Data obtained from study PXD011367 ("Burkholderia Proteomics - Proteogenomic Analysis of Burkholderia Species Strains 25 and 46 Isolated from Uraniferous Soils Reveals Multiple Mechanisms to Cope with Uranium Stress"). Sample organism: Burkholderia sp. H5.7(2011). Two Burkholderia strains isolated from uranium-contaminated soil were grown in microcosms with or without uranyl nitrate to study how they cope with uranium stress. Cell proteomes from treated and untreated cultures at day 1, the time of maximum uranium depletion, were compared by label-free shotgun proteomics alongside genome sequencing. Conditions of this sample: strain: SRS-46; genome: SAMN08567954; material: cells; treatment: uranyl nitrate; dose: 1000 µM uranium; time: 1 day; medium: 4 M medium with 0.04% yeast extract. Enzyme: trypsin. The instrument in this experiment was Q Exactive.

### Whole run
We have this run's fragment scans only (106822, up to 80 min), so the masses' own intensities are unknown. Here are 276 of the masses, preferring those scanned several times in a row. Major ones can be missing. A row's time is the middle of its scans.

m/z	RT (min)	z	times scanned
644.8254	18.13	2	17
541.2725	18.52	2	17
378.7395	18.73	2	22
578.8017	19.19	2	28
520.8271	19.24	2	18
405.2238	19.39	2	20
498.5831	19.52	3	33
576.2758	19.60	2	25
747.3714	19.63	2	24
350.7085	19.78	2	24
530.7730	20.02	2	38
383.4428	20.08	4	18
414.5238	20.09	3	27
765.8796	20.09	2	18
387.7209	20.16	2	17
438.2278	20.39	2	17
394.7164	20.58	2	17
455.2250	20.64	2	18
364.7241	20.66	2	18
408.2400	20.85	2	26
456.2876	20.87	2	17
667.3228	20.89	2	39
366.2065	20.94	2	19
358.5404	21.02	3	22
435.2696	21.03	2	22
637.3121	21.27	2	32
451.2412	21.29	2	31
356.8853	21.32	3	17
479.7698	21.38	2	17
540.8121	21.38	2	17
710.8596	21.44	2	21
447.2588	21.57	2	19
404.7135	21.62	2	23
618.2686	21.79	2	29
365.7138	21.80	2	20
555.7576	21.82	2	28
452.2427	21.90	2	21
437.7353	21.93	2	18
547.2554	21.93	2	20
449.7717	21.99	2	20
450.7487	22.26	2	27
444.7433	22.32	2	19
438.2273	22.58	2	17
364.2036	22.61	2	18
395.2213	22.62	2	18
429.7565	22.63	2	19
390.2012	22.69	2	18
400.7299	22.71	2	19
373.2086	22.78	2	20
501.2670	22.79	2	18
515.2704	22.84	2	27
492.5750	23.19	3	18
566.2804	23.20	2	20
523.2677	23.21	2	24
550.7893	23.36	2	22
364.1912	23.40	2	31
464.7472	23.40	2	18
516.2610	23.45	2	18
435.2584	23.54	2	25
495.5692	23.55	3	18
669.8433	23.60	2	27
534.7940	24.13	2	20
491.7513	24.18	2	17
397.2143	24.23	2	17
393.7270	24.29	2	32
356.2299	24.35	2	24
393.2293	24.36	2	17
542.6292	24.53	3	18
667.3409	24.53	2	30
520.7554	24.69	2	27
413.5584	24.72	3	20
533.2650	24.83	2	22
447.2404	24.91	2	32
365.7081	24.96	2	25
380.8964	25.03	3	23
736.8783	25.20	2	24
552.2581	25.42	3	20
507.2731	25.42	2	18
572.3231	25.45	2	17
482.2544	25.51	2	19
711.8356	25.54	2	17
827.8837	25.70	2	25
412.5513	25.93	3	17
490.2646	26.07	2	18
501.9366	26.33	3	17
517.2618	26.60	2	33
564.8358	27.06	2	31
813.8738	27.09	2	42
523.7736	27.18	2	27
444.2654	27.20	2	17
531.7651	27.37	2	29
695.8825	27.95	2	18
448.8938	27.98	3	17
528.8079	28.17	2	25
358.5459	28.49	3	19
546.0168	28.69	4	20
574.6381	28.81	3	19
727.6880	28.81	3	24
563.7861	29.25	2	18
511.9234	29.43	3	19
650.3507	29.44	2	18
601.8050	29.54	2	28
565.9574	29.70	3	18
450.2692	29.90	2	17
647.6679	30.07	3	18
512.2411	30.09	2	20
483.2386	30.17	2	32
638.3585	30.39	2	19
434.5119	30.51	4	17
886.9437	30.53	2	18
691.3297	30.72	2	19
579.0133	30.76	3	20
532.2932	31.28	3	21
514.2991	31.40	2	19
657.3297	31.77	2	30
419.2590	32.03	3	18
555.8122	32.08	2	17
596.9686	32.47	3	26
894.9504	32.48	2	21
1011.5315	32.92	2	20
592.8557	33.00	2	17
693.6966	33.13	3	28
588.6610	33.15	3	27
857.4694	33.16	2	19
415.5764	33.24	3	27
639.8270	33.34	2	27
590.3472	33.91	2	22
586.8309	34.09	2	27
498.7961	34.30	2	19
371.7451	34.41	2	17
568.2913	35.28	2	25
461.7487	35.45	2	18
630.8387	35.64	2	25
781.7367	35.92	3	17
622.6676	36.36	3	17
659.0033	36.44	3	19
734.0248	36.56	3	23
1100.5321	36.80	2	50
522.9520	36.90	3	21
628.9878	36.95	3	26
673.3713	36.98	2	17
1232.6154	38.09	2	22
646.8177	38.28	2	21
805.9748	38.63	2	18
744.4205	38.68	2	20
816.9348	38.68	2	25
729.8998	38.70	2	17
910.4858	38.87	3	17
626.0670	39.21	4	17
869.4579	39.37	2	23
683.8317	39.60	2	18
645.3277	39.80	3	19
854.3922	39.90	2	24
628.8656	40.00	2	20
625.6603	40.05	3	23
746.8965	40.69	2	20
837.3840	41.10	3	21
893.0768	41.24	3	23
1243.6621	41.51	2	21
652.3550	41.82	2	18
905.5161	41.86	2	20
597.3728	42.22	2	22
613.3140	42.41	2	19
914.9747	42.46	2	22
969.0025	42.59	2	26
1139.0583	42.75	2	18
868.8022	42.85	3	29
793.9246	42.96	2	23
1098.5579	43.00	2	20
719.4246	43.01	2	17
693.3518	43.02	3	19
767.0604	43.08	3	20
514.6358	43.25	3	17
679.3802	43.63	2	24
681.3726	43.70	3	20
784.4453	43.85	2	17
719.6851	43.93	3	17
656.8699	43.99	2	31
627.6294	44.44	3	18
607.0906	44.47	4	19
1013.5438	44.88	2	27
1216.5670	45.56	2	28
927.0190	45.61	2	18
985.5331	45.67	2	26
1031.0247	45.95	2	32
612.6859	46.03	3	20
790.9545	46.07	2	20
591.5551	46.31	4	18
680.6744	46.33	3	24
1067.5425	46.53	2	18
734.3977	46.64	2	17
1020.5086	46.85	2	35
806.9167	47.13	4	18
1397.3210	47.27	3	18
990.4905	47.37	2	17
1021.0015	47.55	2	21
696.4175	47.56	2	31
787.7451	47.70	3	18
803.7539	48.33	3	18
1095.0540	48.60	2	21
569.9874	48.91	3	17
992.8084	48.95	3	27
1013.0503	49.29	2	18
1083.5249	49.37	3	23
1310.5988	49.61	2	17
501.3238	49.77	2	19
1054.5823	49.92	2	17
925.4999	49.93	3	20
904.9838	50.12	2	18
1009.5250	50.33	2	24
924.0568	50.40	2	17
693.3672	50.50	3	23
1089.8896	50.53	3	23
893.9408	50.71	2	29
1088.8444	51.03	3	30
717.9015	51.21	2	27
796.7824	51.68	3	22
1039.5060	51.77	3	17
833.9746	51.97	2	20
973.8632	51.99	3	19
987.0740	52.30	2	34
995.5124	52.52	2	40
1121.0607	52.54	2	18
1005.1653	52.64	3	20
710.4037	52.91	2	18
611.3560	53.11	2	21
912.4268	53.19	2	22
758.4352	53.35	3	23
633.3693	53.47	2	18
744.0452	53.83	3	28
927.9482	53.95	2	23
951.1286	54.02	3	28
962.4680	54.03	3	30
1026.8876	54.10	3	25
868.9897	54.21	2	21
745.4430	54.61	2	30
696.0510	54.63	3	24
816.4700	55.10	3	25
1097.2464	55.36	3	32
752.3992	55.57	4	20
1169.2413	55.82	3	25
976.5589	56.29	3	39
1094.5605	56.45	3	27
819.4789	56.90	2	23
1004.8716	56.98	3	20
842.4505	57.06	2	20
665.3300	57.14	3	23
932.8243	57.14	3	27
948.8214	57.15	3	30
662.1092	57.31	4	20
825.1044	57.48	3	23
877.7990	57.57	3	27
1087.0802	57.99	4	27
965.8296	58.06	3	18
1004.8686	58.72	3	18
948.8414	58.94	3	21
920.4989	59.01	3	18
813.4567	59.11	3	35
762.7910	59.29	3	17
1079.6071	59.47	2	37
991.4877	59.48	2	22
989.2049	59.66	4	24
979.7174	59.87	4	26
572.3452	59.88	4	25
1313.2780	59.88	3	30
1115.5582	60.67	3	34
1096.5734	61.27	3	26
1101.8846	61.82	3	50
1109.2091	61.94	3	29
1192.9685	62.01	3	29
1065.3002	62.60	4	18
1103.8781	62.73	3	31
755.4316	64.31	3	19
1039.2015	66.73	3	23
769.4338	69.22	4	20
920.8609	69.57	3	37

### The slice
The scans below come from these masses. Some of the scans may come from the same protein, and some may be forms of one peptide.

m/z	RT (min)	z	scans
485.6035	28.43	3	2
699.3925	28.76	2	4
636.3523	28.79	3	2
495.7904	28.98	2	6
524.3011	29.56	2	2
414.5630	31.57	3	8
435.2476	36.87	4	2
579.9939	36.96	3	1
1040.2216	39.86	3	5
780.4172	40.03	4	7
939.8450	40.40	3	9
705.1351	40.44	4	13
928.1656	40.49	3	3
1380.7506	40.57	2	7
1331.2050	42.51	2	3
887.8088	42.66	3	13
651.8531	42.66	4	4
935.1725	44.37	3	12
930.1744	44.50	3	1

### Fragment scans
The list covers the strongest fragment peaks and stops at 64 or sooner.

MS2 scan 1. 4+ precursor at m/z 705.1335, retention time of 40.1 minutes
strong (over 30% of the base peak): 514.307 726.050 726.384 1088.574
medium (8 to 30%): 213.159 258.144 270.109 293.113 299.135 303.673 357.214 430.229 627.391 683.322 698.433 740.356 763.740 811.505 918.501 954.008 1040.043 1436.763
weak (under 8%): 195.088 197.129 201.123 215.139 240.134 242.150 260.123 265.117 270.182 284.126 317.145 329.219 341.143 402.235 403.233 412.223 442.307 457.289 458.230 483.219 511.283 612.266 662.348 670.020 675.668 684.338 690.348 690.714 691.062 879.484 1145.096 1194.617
Leading candidate: TASGIVIPD(cam)AAAEKPDQGEVLAIGPGKR
Reliability: 85%
Next best: nothing close
From: Co-chaperonin GroES (groES, Q9ZFE1, Burkholderia cepacia)
Annotated peaks: internal IV at 213.159, internal EK-18 at 240.134, internal AIG at 242.150, internal EK at 258.144, b3 at 260.123, internal PD(cam) at 270.109, internal GIV at 270.182, b4-18 at 299.135, b4 at 317.145, internal PD(cam)A at 341.143, internal SGIV at 357.214, a5 at 402.235, b5-18 at 412.223, b5 at 430.229, y4 at 457.289, internal PD(cam)AAA at 483.219, b6-18 at 511.283, y5 at 514.307, y6 at 627.391, y7 at 698.433, y21(3+) at 726.050, y21(3+) 13C at 726.384, y22(3+) at 763.740, y8 at 811.505, y18(2+) at 918.501, y19(2+) at 954.008, y20(2+) at 1040.043, y21(2+) at 1088.574, y22(2+) at 1145.096, y14 at 1436.763

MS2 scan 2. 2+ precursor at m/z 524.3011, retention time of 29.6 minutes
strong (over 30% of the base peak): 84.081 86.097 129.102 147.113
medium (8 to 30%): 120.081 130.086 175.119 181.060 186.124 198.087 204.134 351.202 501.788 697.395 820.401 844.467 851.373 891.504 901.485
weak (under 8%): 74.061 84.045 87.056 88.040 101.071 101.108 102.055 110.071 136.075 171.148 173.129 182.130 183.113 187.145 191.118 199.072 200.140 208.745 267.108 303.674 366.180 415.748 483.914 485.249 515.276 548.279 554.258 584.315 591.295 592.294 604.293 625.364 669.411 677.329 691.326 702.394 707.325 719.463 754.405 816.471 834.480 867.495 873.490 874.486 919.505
Leading candidate: (cam)-VGDRVLFGK
Reliability: 85%
Next best: nothing close
From: Co-chaperonin GroES (groES, Q9ZFE1, Burkholderia cepacia)
Annotated peaks: immonium K-17 at 84.081, immonium L/I at 86.097, immonium D at 88.040, immonium K at 101.108, immonium F at 120.081, a1 at 129.102, y1-17 at 130.086, y1 at 147.113, a2 at 186.124, y2 at 204.134, y3 at 351.202, b4 at 485.249, b5 at 584.315, b6 at 697.395, y6 at 719.463, y7-18 at 816.471, y7 at 834.480, b7 at 844.467, y8-18 at 873.490, y8-17 at 874.486, y8 at 891.504, b8 at 901.485

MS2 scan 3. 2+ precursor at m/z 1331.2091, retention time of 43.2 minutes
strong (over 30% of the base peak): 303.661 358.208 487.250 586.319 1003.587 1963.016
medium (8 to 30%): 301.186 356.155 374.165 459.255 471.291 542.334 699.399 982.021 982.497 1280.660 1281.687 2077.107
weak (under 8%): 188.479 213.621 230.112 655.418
Leading candidate: (cam)-TASGIVIPDAAAEKPDQGEVLAIGPGK
Reliability: 40%
Next best: nothing close
From: Co-chaperonin GroES (groES, Q9ZFE1, Burkholderia cepacia), if the peptide is right
Annotated peaks: b2 at 230.112, y3 at 301.186, b4-18 at 356.155, y4 at 358.208, b4 at 374.165, a5 at 459.255, y5 at 471.291, b5 at 487.250, y6 at 542.334, b6 at 586.319, y7 at 655.418, b7 at 699.399, y20(2+) at 982.021, y13 at 1280.660, y20 at 1963.016

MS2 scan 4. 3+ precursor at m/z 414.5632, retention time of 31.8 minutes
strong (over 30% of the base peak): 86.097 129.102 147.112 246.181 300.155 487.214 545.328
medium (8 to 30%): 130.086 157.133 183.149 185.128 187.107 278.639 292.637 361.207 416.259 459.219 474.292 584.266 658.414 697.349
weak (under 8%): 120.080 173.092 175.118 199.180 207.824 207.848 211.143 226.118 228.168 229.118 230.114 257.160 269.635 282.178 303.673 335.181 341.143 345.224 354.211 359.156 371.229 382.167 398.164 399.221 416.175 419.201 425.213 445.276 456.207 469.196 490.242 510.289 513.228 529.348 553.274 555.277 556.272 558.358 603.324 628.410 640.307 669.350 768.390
Leading candidate: DDKGAPIALDVK
Reliability: 99%
Next best: nothing close
From: Co-chaperonin GroES (groES, Q9ZFE1, Burkholderia cepacia)
Annotated peaks: immonium L/I at 86.097, y1-18 at 129.102, y1-17 at 130.086, y1 at 147.112, internal IA-28 at 157.133, internal PI-28 at 183.149, internal IA at 185.128, internal PI at 211.143, internal GAP at 226.118, y2-18 at 228.168, internal LD at 229.118, y2 at 246.181, internal KGA at 257.160, internal API at 282.178, b6(2+) at 292.637, internal ALD at 300.155, b3-18 at 341.143, internal KGAP at 354.211, b3 at 359.156, y3 at 361.207, b4-18 at 398.164, internal ALDV at 399.221, b4 at 416.175, a5 at 459.219, y4 at 474.292, b5 at 487.214, b10-17(2+) at 490.242, internal PIALD at 510.289, y5 at 545.328, a6 at 556.272, b6 at 584.266, y6 at 658.414, a7 at 669.350, b7 at 697.349, b8 at 768.390

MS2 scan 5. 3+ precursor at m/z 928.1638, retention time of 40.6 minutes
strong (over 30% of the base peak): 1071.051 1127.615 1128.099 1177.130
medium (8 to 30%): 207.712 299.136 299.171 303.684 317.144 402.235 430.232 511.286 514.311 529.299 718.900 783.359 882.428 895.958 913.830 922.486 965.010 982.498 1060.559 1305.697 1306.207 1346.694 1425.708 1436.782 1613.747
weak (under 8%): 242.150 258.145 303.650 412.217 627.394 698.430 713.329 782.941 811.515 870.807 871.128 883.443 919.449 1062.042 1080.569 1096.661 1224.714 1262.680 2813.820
Relative to scan 1, the neutral mass is about 35.04 Da lighter. Recurring here: that scan's b4, b5, y5, y6, y7, y8 and y14. Shifted by that mass, divided by the ion's charge: that scan's y21(2+) to 1071.051.
Leading candidate: TASGIVIPDAAAEKPDQGEVLAIGPGKR with a sodium ion in place of a proton (+21.982 Da); the site is not settled
Reliability: 90%
Next best: nothing close
From: Co-chaperonin GroES (groES, Q9ZFE1, Burkholderia cepacia)
Annotated peaks: internal AIG at 242.150, internal SGI at 258.145, b4-18 at 299.136, b4 at 317.144, a5 at 402.235, b5-18 at 412.217, b5 at 430.232, b6-18 at 511.286, y5 at 514.311, b6 at 529.299, y6 at 627.394, y7 at 698.430, y14(2+) at 718.900, y15(2+) at 782.941, y8 at 811.515, y26(3+) at 870.807, precursor-17(3+) at 922.486, y19(2+) at 965.010, y21-18(2+) at 1062.042, y21(2+) at 1071.051, y11 at 1096.661, y23(2+) at 1177.130, y12 at 1224.714, y26(2+) at 1305.697, y26(2+) 13C at 1306.207, b14 at 1346.694, y14 at 1436.782

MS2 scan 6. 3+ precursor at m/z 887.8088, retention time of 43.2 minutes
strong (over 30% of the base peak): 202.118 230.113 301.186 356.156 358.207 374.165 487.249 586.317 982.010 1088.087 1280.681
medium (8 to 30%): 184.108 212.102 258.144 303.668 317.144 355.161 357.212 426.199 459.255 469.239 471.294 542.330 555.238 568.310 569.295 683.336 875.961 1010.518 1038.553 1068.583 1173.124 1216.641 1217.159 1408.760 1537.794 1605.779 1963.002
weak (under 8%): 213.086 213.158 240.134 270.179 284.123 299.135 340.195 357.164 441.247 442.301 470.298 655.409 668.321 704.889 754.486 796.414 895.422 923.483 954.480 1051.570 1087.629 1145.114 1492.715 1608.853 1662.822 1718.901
Against scan 1, the neutral mass is about 156.10 Da lighter. Moved by the same mass: scan 1's y4 to 301.186 (y3 here), y5 to 358.207 (y4 here), y6 to 471.294 (y5 here), y7 to 542.330 (y6 here), y8 to 655.409 (y7 here).
Leading candidate: (cam)-TASGIVIPDAAAEKPDQGEVLAIGPGK
Reliability: 65%
Next best: nothing close
From: Co-chaperonin GroES (groES, Q9ZFE1, Burkholderia cepacia), if the peptide is right
Annotated peaks: a2 at 202.118, b2-18 at 212.102, internal PD at 213.086, internal IV at 213.158, b2 at 230.113, internal EK-18 at 240.134, internal EK at 258.144, internal GIV at 270.179, internal PDA at 284.123, b3-18 at 299.135, y3 at 301.186, b3 at 317.144, y4-18 at 340.195, internal PDAA at 355.161, b4-18 at 356.156, internal SGIV at 357.212, y4 at 358.207, b4 at 374.165, internal PDAAA at 426.199, a5 at 459.255, b5-18 at 469.239, y5 at 471.294, b5 at 487.249, y6 at 542.330, internal PDAAAE at 555.238, b6-18 at 568.310, b6 at 586.317, y7 at 655.409, y14(2+) at 704.889, y8 at 754.486, y16-17(2+) at 796.414, y18(2+) at 875.961, b19(2+) at 954.480, y20(2+) at 982.010, y21(2+) at 1038.553, y11-17 at 1051.570, y22(2+) at 1088.087, y24(2+) at 1173.124, y25(2+) at 1216.641, y13 at 1280.681, y14 at 1408.760, y15 at 1537.794, y16 at 1608.853, y20 at 1963.002

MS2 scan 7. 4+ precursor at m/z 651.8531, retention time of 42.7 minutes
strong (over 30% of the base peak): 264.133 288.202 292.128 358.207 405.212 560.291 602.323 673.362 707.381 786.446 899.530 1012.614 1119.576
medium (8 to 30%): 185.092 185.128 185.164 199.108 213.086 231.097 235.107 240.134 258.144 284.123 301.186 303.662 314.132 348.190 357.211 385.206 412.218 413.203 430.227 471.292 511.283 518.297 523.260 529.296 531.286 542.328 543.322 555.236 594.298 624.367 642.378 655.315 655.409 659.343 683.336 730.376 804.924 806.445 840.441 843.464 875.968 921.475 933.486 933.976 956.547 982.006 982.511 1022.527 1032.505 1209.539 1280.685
Relative to scan 1, this peptide measures about 213.12 Da lighter. Shared peaks include scan 1's b5. Moved by the same mass, divided by the ion's charge: that scan's y5 to 301.186 (y3 here), y20(2+) to 933.486 (y19(2+) here), y21(2+) to 982.006 (y20(2+) here).
Leading candidate: TASGIVIPDAAAEKPDQGEVLAIGPGK
Reliability: 99%
Next best: nothing close
From: Co-chaperonin GroES (groES, Q9ZFE1, Burkholderia cepacia)
Annotated peaks: internal SGI-18 at 240.134, internal SGI at 258.144, internal PDA at 284.123, y3 at 301.186, internal SGIV at 357.211, y4 at 358.207, b5-18 at 412.218, b5 at 430.227, y5 at 471.292, b6-18 at 511.283, b6 at 529.296, y6 at 542.328, internal PDAAAE at 555.236, b7-18 at 624.367, b7 at 642.378, y7 at 655.409, y16(2+) at 804.924, y17(2+) at 840.441, y18(2+) at 875.968, y19(2+) at 933.486, y20(2+) at 982.006, y20(2+) 13C at 982.511, y13 at 1280.685

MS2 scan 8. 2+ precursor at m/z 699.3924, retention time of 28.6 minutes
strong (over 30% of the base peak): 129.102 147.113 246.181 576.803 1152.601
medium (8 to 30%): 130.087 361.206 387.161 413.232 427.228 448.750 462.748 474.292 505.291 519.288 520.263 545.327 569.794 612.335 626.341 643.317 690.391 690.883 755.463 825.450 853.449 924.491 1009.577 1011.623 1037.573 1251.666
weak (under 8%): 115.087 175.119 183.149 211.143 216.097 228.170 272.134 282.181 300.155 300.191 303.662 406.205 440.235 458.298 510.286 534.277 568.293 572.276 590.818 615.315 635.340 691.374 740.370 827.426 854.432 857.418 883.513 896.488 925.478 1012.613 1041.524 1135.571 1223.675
Compared with scan 4, the neutral mass is about 156.10 Da heavier. Shared peaks include scan 4's y1, y2, y3, y4 and y5. Shifted by that mass: scan 4's b4 to 572.276 (b5 here), b5 to 643.317 (b6 here), b6 to 740.370 (b7 here), b7 to 853.449 (b8 here), b8 to 924.491 (b9 here).
Leading candidate: RDDKGAPIALDVK
Reliability: 99%
Next best: nothing close
From: Co-chaperonin GroES (groES, Q9ZFE1, Burkholderia cepacia)
Annotated peaks: y1-18 at 129.102, y1-17 at 130.087, y1 at 147.113, internal PI-28 at 183.149, internal PI at 211.143, y2-18 at 228.170, y2 at 246.181, b2 at 272.134, internal API at 282.181, internal ALD at 300.155, y3 at 361.206, b3 at 387.161, b8(2+) at 427.228, b9(2+) at 462.748, y4 at 474.292, b10-18(2+) at 510.286, b10(2+) at 519.288, y5 at 545.327, b11-17(2+) at 568.293, b5 at 572.276, b11(2+) at 576.803, y12-18(2+) at 612.335, a6 at 615.315, b12(2+) at 626.341, b6 at 643.317, precursor-18(2+) at 690.391, precursor-17(2+) at 690.883, b7 at 740.370, y7 at 755.463, b8 at 853.449, y9 at 883.513, a9 at 896.488, b9 at 924.491, a10 at 1009.577, y10 at 1011.623, b10 at 1037.573, b11-17 at 1135.571, b11 at 1152.601, y12-18 at 1223.675, b12 at 1251.666

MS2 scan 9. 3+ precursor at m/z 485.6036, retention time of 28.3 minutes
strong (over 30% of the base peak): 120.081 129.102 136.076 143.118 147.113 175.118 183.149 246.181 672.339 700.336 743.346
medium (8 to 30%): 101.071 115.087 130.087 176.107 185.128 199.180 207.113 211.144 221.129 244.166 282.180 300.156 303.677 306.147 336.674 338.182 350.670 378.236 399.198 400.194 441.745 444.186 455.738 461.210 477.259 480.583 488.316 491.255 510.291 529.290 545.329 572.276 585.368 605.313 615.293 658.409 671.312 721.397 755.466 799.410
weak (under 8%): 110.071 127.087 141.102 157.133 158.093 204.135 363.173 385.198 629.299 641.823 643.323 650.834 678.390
Leading candidate: RD(cam)DKGAPIALDVK
Reliability: 30%
Next best: RDD(cam)KGAPIALDVK (prob. 25%); (cam)-RDDKGAPIALDVK (prob. 15%)
From: Co-chaperonin GroES (groES, Q9ZFE1, Burkholderia cepacia), if the peptide is right
Annotated peaks (top candidate): y1-18 at 129.102, y1-17 at 130.087, y1 at 147.113, y2 at 246.181, internal API at 282.180, internal ALD at 300.156, b5-18(2+) at 306.147, b6(2+) at 350.670, y7(2+) at 378.236, b7(2+) at 399.198, b3 at 444.186, b8(2+) at 455.738, b9(2+) at 491.255, internal PIALD at 510.291, y5 at 545.329, b4 at 572.276, b11(2+) at 605.313, b5 at 629.299, y6 at 658.409, a6 at 672.339, b6 at 700.336, y7 at 755.466

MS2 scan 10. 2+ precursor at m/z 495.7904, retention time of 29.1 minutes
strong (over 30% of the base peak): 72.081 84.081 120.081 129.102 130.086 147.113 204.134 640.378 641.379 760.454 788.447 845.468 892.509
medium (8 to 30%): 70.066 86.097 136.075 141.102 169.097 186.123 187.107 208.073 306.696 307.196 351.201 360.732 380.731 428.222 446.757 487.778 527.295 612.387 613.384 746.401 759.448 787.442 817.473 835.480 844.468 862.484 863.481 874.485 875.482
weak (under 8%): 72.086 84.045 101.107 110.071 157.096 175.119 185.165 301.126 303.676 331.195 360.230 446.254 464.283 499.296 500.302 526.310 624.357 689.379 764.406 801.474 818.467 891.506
Compared with scan 2, the neutral mass is about 57.02 Da lighter. Recurring here: scan 2's y1, y2, y3 and y8. Moved by the same mass: that scan's b4 to 428.222, b5 to 527.295, b6 to 640.378, b7 to 787.442, b8 to 844.468.
Leading candidate: VGDRVLFGK
Reliability: 99%
Next best: nothing close
From: Co-chaperonin GroES (groES, Q9ZFE1, Burkholderia cepacia)
Annotated peaks: immonium V at 72.081, immonium K-17 at 84.081, immonium L/I at 86.097, immonium K at 101.107, immonium F at 120.081, a2 at 129.102, y1-17 at 130.086, y1 at 147.113, b2 at 157.096, y2-18 at 186.123, y2-17 at 187.107, y2 at 204.134, y3 at 351.201, y6(2+) at 360.230, b4 at 428.222, y8(2+) at 446.254, y4 at 464.283, a5 at 499.296, b5 at 527.295, b6 at 640.378, a7 at 759.448, b7 at 787.442, b8 at 844.468, y8-17 at 874.485, y8 at 891.506

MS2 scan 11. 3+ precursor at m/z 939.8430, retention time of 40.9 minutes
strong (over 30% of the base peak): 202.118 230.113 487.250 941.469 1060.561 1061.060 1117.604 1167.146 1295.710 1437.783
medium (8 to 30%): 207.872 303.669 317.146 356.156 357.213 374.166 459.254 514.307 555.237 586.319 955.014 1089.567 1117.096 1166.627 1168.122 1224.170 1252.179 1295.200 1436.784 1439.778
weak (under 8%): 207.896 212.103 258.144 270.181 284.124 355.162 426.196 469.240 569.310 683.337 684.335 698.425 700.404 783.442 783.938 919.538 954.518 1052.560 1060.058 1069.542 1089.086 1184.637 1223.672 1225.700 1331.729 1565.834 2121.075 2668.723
Leading candidate: (cam)-TASGIVIPDAAAEKPDQGEVLAIGPGKR
Reliability: 35%
Next best: nothing close
From: Co-chaperonin GroES (groES, Q9ZFE1, Burkholderia cepacia), if the peptide is right
Annotated peaks: a2 at 202.118, b2-18 at 212.103, b2 at 230.113, internal SGI at 258.144, internal GIV at 270.181, internal PDA at 284.124, b3 at 317.146, internal PDAA at 355.162, b4-18 at 356.156, internal SGIV at 357.213, b4 at 374.166, internal PDAAA at 426.196, a5 at 459.254, b5-18 at 469.240, b5 at 487.250, y5 at 514.307, internal PDAAAE at 555.237, b6 at 586.319, y7 at 698.425, y21(2+) at 1060.058, y14 at 1436.784

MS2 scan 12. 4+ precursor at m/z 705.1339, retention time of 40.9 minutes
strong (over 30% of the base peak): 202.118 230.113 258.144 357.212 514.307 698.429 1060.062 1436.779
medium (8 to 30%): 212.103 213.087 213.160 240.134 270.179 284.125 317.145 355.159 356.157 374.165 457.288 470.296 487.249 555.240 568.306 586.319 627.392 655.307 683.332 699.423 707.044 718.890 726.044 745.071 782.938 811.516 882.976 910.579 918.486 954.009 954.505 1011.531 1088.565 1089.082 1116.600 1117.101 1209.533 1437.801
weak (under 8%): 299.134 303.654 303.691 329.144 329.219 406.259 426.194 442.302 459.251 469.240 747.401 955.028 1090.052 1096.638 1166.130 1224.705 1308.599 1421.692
Same precursor as scan 1. A modification may sit on another residue here, which would move the fragments between the two sites. The peaks in common include scan 1's y4, y5, y6, y7, y8, y14 and y19(2+).
Leading candidate: (cam)-TASGIVIPDAAAEKPDQGEVLAIGPGKR
Reliability: 60%
Next best: nothing close
From: Co-chaperonin GroES (groES, Q9ZFE1, Burkholderia cepacia), if the peptide is right
Annotated peaks: a2 at 202.118, b2-18 at 212.103, internal PD at 213.087, internal IV at 213.160, b2 at 230.113, internal EK-18 at 240.134, internal EK at 258.144, internal GIV at 270.179, internal PDA at 284.125, b3-18 at 299.134, b3 at 317.145, internal DAAA at 329.144, internal PDAA at 355.159, b4-18 at 356.157, internal SGIV at 357.212, b4 at 374.165, y8(2+) at 406.259, internal PDAAA at 426.194, y4 at 457.288, a5 at 459.251, b5-18 at 469.240, b5 at 487.249, y5 at 514.307, internal PDAAAE at 555.240, b6-18 at 568.306, b6 at 586.319, y6 at 627.392, y7 at 698.429, y21(3+) at 707.044, y14(2+) at 718.890, y15(2+) at 782.938, y8 at 811.516, y17(2+) at 882.976, y9 at 910.579, y19(2+) at 954.009, y19(2+) 13C at 954.505, y20(2+) at 1011.531, y21(2+) at 1060.062, y11 at 1096.638, y22(2+) at 1116.600, y22(2+) 13C at 1117.101, y23(2+) at 1166.130, y12 at 1224.705, y14 at 1436.779

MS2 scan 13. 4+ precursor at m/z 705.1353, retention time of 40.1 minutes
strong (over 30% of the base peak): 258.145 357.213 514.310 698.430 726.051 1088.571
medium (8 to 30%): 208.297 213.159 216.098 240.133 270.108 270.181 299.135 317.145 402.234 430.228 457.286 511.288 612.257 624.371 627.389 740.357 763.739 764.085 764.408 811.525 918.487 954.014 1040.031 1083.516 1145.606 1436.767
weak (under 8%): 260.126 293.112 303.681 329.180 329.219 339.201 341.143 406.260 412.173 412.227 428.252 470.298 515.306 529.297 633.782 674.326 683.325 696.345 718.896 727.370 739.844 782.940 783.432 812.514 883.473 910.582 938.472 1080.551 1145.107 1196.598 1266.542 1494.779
The same precursor as scan 1 and at about the same time. The peaks in common include scan 1's y14, y18(2+), y19(2+), y20(2+), y21(2+), y21(3+), y22(2+) and y22(3+).
Leading candidate: TASGIVIPD(cam)AAAEKPDQGEVLAIGPGKR
Reliability: 85%
Next best: nothing close
From: Co-chaperonin GroES (groES, Q9ZFE1, Burkholderia cepacia)
Annotated peaks: internal IV at 213.159, internal ASG at 216.098, internal EK-18 at 240.133, internal EK at 258.145, b3 at 260.126, internal PD(cam) at 270.108, internal GIV at 270.181, b4-18 at 299.135, b4 at 317.145, internal AEK at 329.180, internal AIGP at 339.201, internal PD(cam)A at 341.143, internal SGIV at 357.213, a5 at 402.234, y8(2+) at 406.260, b5-18 at 412.227, b5 at 430.228, y4 at 457.286, b6-18 at 511.288, y5 at 514.310, b6 at 529.297, internal PD(cam)AAAE at 612.257, b7-18 at 624.371, y6 at 627.389, y7 at 698.430, y14(2+) at 718.896, y21(3+) at 726.051, y22(3+) at 763.739, y15(2+) at 782.940, y8 at 811.525, y9 at 910.582, y18(2+) at 918.487, y19(2+) at 954.014, y20(2+) at 1040.031, y21(2+) at 1088.571, y22(2+) at 1145.107, y22(2+) 13C at 1145.606, y14 at 1436.767

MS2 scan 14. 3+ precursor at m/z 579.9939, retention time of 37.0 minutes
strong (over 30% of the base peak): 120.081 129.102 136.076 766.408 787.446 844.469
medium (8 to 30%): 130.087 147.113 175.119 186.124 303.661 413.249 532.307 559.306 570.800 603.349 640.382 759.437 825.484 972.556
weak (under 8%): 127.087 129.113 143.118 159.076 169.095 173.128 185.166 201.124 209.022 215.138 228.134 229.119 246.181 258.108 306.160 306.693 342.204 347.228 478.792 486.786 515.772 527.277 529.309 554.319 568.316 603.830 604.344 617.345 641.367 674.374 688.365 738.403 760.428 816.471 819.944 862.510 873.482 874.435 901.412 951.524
Against scan 10, the neutral mass is about 747.39 Da heavier. The peaks in common include scan 10's b6, b7, b8 and y1. Moved by the same mass, divided by the ion's charge: that scan's y2 to 951.524 (y9 here), y8(2+) to 819.944 (y15(2+) here).
Leading candidate: VGDRVLFGKYAGQTVK
Reliability: 99%
Next best: nothing close
From: Co-chaperonin GroES (groES, Q9ZFE1, Burkholderia cepacia)
Annotated peaks: immonium F at 120.081, a2 at 129.102, immonium R at 129.113, y1-17 at 130.087, immonium Y at 136.076, y1 at 147.113, internal TV-28 at 173.128, internal GK at 186.124, internal TV at 201.124, y2 at 246.181, y3 at 347.228, b9(2+) at 486.786, y5 at 532.307, b10-18(2+) at 559.306, b10(2+) at 568.316, y6 at 603.349, b11(2+) at 603.830, b6 at 640.382, y7 at 766.408, b7 at 787.446, a8 at 816.471, y15(2+) at 819.944, b8 at 844.469, y9 at 951.524, b9 at 972.556

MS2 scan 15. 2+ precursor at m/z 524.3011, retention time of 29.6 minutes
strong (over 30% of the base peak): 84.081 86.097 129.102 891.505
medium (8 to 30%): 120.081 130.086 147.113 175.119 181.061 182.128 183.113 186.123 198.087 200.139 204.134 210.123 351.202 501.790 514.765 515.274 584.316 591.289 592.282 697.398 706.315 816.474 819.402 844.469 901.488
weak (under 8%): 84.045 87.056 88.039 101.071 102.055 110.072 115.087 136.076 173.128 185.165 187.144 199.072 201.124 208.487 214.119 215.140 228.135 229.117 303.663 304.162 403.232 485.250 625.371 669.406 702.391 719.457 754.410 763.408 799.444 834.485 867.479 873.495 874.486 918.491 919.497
Same precursor as scan 2 and at about the same time. Shared peaks include scan 2's b7, b8, y1, y2, y3, y6, y7 and y8.
Leading candidate: (cam)-VGDRVLFGK
Reliability: 85%
Next best: nothing close
From: Co-chaperonin GroES (groES, Q9ZFE1, Burkholderia cepacia)
Annotated peaks: immonium K-17 at 84.081, immonium L/I at 86.097, immonium D at 88.039, immonium F at 120.081, a1 at 129.102, y1-17 at 130.086, y1 at 147.113, a2 at 186.123, y2 at 204.134, b2 at 214.119, y3 at 351.202, b4 at 485.250, b5 at 584.316, a6 at 669.406, b6 at 697.398, y6 at 719.457, y7-18 at 816.474, y7 at 834.485, b7 at 844.469, y8-18 at 873.495, y8-17 at 874.486, y8 at 891.505, b8 at 901.488

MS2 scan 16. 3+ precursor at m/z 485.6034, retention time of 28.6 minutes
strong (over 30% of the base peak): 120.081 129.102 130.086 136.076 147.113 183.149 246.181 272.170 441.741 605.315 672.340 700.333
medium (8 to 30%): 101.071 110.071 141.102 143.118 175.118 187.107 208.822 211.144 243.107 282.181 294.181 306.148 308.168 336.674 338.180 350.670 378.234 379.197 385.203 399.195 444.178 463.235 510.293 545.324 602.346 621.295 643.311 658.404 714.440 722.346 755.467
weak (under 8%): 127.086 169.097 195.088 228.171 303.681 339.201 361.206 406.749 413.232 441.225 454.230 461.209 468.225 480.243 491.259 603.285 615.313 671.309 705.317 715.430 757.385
Leading candidate: RD(cam)DKGAPIALDVK
Reliability: 35%
Next best: RDD(cam)KGAPIALDVK (prob. 30%); (cam)-RDDKGAPIALDVK (prob. 5%)
From: Co-chaperonin GroES (groES, Q9ZFE1, Burkholderia cepacia), if the peptide is right
Annotated peaks (top candidate): y1-18 at 129.102, y1-17 at 130.086, y1 at 147.113, y2-18 at 228.171, y2 at 246.181, internal API at 282.181, b5-18(2+) at 306.148, internal GAPI at 339.201, b6(2+) at 350.670, y3 at 361.206, y7(2+) at 378.234, b7(2+) at 399.195, b3 at 444.178, b9(2+) at 491.259, internal PIALD at 510.293, y5 at 545.324, b11(2+) at 605.315, y6 at 658.404, a6 at 672.340, b6 at 700.333, y7 at 755.467

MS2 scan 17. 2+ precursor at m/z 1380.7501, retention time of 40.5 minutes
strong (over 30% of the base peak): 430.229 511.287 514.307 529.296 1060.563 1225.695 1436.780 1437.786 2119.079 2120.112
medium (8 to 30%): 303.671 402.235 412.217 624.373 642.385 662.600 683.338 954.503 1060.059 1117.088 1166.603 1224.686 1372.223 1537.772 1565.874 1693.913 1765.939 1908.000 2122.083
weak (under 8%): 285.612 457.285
Against scan 1, the neutral mass is about 57.02 Da lighter. Recurring here: that scan's b5, y4, y5 and y14. Shifted by that mass, divided by the ion's charge: scan 1's y21(2+) to 1060.059.
Leading candidate: TASGIVIPDAAAEKPDQGEVLAIGPGKR
Reliability: 90%
Next best: nothing close
From: Co-chaperonin GroES (groES, Q9ZFE1, Burkholderia cepacia)
Annotated peaks: a5 at 402.235, b5-18 at 412.217, b5 at 430.229, y4 at 457.285, b6-18 at 511.287, y5 at 514.307, b6 at 529.296, b7-18 at 624.373, b7 at 642.385, y21(2+) at 1060.059, y12 at 1224.686, precursor-17(2+) at 1372.223, y14 at 1436.780, y14 13C at 1437.786, y16 at 1693.913, y21 at 2119.079

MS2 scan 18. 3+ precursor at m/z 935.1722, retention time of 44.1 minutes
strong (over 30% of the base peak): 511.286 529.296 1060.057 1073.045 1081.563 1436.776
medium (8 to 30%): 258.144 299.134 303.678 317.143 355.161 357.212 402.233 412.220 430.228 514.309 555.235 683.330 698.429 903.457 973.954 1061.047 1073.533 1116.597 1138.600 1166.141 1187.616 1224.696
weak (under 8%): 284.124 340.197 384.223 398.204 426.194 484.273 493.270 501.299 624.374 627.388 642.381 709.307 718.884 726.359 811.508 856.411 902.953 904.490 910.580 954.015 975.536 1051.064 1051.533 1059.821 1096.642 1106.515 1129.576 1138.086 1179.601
Compared with scan 1, this peptide measures about 14.01 Da lighter. Shared peaks include that scan's b4, b5, y5, y6, y7, y8 and y14. Shifted by that mass, divided by the ion's charge: that scan's y21(2+) to 1081.563, y22(2+) to 1138.086.
Leading candidate: TASGIVIPDAAAEK(carb)PDQGEVLAIGPGKR
Reliability: 80%
Next best: nothing close
From: Co-chaperonin GroES (groES, Q9ZFE1, Burkholderia cepacia), if the peptide is right
Annotated peaks: internal SGI at 258.144, internal PDA at 284.124, b4-18 at 299.134, b4 at 317.143, internal GPGK at 340.197, internal PDAA at 355.161, internal SGIV at 357.212, internal EK(carb)P at 398.204, a5 at 402.233, b5-18 at 412.220, internal PDAAA at 426.194, b5 at 430.228, a6 at 501.299, b6-18 at 511.286, y5 at 514.309, b6 at 529.296, internal PDAAAE at 555.235, b7-18 at 624.374, y6 at 627.388, b7 at 642.381, y7 at 698.429, y14(2+) at 718.884, y8 at 811.508, y17(2+) at 904.490, y9 at 910.580, y19(2+) at 975.536, y21-17(2+) at 1073.045, y21(2+) at 1081.563, y11 at 1096.642, y22-17(2+) at 1129.576, y22(2+) at 1138.086, y23(2+) at 1187.616, y12 at 1224.696, y14 at 1436.776

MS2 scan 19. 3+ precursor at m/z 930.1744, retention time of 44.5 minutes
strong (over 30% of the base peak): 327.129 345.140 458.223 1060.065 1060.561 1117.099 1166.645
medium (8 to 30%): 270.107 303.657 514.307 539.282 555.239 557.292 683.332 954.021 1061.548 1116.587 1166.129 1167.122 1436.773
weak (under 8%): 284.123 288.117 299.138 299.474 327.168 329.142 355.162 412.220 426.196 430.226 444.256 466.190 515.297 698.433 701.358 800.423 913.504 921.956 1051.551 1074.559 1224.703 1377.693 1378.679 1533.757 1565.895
Leading candidate: (fo)-TASGIVIPDAAAEKPDQGEVLAIGPGKR
Reliability: 35%
Next best: nothing close
From: Co-chaperonin GroES (groES, Q9ZFE1, Burkholderia cepacia), if the peptide is right
Annotated peaks: b3-18 at 270.107, internal PDA at 284.123, b3 at 288.117, b4-18 at 327.129, internal DAAA at 329.142, b4 at 345.140, internal PDAA at 355.162, internal PDAAA at 426.196, a5 at 430.226, b5 at 458.223, y5 at 514.307, b6-18 at 539.282, internal PDAAAE at 555.239, b6 at 557.292, y7 at 698.433, y19(2+) at 954.021, y21-17(2+) at 1051.551, y21(2+) at 1060.065, y21(2+) 13C at 1060.561, y22(2+) at 1116.587, y23(2+) at 1166.129, y12 at 1224.703, y14 at 1436.773

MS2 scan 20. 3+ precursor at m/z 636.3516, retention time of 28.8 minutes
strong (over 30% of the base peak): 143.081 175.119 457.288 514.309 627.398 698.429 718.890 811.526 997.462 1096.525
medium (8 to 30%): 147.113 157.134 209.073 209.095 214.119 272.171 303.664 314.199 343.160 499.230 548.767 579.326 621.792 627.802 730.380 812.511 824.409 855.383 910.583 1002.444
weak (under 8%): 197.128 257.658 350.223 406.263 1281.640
Against scan 1, the neutral mass is about 910.47 Da lighter. The peaks in common include scan 1's y4, y5, y6 and y7.
Leading candidate: AAAEKPDQGEVLAIGPGKR
Reliability: 99%
Next best: nothing close
From: Co-chaperonin GroES (groES, Q9ZFE1, Burkholderia cepacia)
Annotated peaks: b2 at 143.081, y1 at 175.119, b3 at 214.119, y5(2+) at 257.658, y6(2+) at 314.199, b4 at 343.160, y8(2+) at 406.263, y4 at 457.288, b10(2+) at 499.230, y5 at 514.309, b11(2+) at 548.767, y6 at 627.398, y7 at 698.429, y14(2+) at 718.890, y9 at 910.583, b10 at 997.462, b11 at 1096.525

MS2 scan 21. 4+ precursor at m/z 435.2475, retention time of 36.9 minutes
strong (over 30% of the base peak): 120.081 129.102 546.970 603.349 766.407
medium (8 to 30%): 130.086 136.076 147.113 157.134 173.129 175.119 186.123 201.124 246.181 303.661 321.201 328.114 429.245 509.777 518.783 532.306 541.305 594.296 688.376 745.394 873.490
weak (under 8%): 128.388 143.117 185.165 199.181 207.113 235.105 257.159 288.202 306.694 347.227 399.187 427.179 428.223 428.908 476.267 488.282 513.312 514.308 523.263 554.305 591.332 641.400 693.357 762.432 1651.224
The same neutral mass as scan 14, in a different charge state and at about the same time. Recurring here: scan 14's y1, y2, y3, y5, y6 and y7.
Leading candidate: VGDRVLFGKYAGQTVK
Reliability: 99%
Next best: nothing close
From: Co-chaperonin GroES (groES, Q9ZFE1, Burkholderia cepacia)
Annotated peaks: immonium F at 120.081, a2 at 129.102, y1-17 at 130.086, immonium Y at 136.076, y1 at 147.113, internal TV-28 at 173.129, internal GK at 186.123, internal TV at 201.124, internal YA-28 at 207.113, internal YA at 235.105, y2 at 246.181, y3 at 347.227, b4 at 428.223, y9(2+) at 476.267, y5-18 at 514.308, y5 at 532.306, y15(3+) at 546.970, y6 at 603.349, y7 at 766.407

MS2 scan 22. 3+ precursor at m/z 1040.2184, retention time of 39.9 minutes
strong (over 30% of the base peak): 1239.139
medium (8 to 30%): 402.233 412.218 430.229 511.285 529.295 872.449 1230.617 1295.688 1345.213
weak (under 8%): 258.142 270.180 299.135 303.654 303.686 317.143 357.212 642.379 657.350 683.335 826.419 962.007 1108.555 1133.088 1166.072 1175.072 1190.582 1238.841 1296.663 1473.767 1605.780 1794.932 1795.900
Relative to scan 13, this peptide measures about 301.12 Da heavier. Recurring here: scan 13's b4, b5 and b6. Shifted by that mass, divided by the ion's charge: scan 13's y20(2+) to 1190.582 (y23(2+) here), y21(2+) to 1239.139 (y24(2+) here), y22(2+) to 1295.688 (y25(2+) here).
Leading candidate: TASGIVIPDAAAEKPDQGEVLAIGPGKRDDK
Reliability: 90%
Next best: nothing close
From: Co-chaperonin GroES (groES, Q9ZFE1, Burkholderia cepacia)
Annotated peaks: internal EK at 258.142, internal GIV at 270.180, b4-18 at 299.135, b4 at 317.143, internal SGIV at 357.212, a5 at 402.233, b5-18 at 412.218, b5 at 430.229, b6-18 at 511.285, b6 at 529.295, b7 at 642.379, y8 at 872.449, y18(2+) at 962.007, y22(2+) at 1133.088, y23(2+) at 1190.582, y24-17(2+) at 1230.617, y24(2+) at 1239.139, y25(2+) at 1295.688, y26(2+) at 1345.213, y29(2+) at 1473.767, y17 at 1794.932

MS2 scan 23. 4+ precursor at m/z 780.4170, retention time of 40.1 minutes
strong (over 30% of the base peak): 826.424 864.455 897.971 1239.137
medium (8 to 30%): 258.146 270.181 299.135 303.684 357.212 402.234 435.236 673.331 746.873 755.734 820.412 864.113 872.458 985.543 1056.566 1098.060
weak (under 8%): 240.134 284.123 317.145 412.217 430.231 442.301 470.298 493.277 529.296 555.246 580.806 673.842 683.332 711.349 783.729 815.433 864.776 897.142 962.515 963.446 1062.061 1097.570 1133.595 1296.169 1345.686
The same neutral mass as scan 22, in a different charge state and at about the same time. Recurring here: scan 22's b4, b5, b6, y8 and y24(2+).
Leading candidate: TASGIVIPDAAAEKPDQGEVLAIGPGKRDDK
Reliability: 90%
Next best: nothing close
From: Co-chaperonin GroES (groES, Q9ZFE1, Burkholderia cepacia)
Annotated peaks: y6(3+) at 240.134, internal EK at 258.146, internal GIV at 270.181, internal PDA at 284.123, b4-18 at 299.135, b4 at 317.145, internal SGIV at 357.212, a5 at 402.234, b5-18 at 412.217, b5 at 430.231, y9(2+) at 493.277, b6 at 529.296, y22(3+) at 755.734, y7 at 815.433, y24(3+) at 826.424, y25(3+) at 864.113, y25(3+) 13C at 864.455, y8 at 872.458, y26(3+) at 897.142, y17(2+) at 897.971, y9 at 985.543, y10 at 1056.566, y20(2+) at 1062.061, y21(2+) at 1097.570, y24(2+) at 1239.137

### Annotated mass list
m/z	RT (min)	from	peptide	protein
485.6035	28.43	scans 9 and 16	RD(cam)DKGAPIALDVK (only a guess)	groES, if the peptide is right
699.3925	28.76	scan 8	RDDKGAPIALDVK	groES
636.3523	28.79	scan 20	AAAEKPDQGEVLAIGPGKR	groES
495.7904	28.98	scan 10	VGDRVLFGK	groES
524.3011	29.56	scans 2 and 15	(cam)-VGDRVLFGK	groES
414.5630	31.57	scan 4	DDKGAPIALDVK	groES
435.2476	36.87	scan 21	VGDRVLFGKYAGQTVK	groES
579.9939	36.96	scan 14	VGDRVLFGKYAGQTVK	groES
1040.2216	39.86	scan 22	TASGIVIPDAAAEKPDQGEVLAIGPGKRDDK	groES
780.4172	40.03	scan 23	TASGIVIPDAAAEKPDQGEVLAIGPGKRDDK	groES
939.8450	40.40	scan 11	(cam)-TASGIVIPDAAAEKPDQGEVLAIGPGKR (only a guess)	groES, if the peptide is right
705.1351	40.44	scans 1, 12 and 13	TASGIVIPD(cam)AAAEKPDQGEVLAIGPGKR	groES
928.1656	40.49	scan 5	TASGIVIPDAAAEKPDQGEVLAIGPGKR, carrying a sodium ion in place of a proton (+21.982 Da) at an undetermined site	groES
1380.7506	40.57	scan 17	TASGIVIPDAAAEKPDQGEVLAIGPGKR	groES
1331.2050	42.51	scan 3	(cam)-TASGIVIPDAAAEKPDQGEVLAIGPGK (only a guess)	groES, if the peptide is right
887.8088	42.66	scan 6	(cam)-TASGIVIPDAAAEKPDQGEVLAIGPGK (uncertain)	groES, if the peptide is right
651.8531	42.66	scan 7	TASGIVIPDAAAEKPDQGEVLAIGPGK	groES
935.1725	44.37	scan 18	TASGIVIPDAAAEK(carb)PDQGEVLAIGPGKR (uncertain)	groES, if the peptide is right
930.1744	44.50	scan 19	(fo)-TASGIVIPDAAAEKPDQGEVLAIGPGKR (only a guess)	groES, if the peptide is right

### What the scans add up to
- Scans 1, 2, 4, 5, 7, 8, 10, 13, 14, 15, 17, 20, 21, 22 and 23: 8 peptides of Co-chaperonin GroES (groES, Q9ZFE1, Burkholderia cepacia). These scans cover residues 21-76 of its 97 residues. Scans 3, 6, 9, 11, 12, 16, 18 and 19 may belong here too.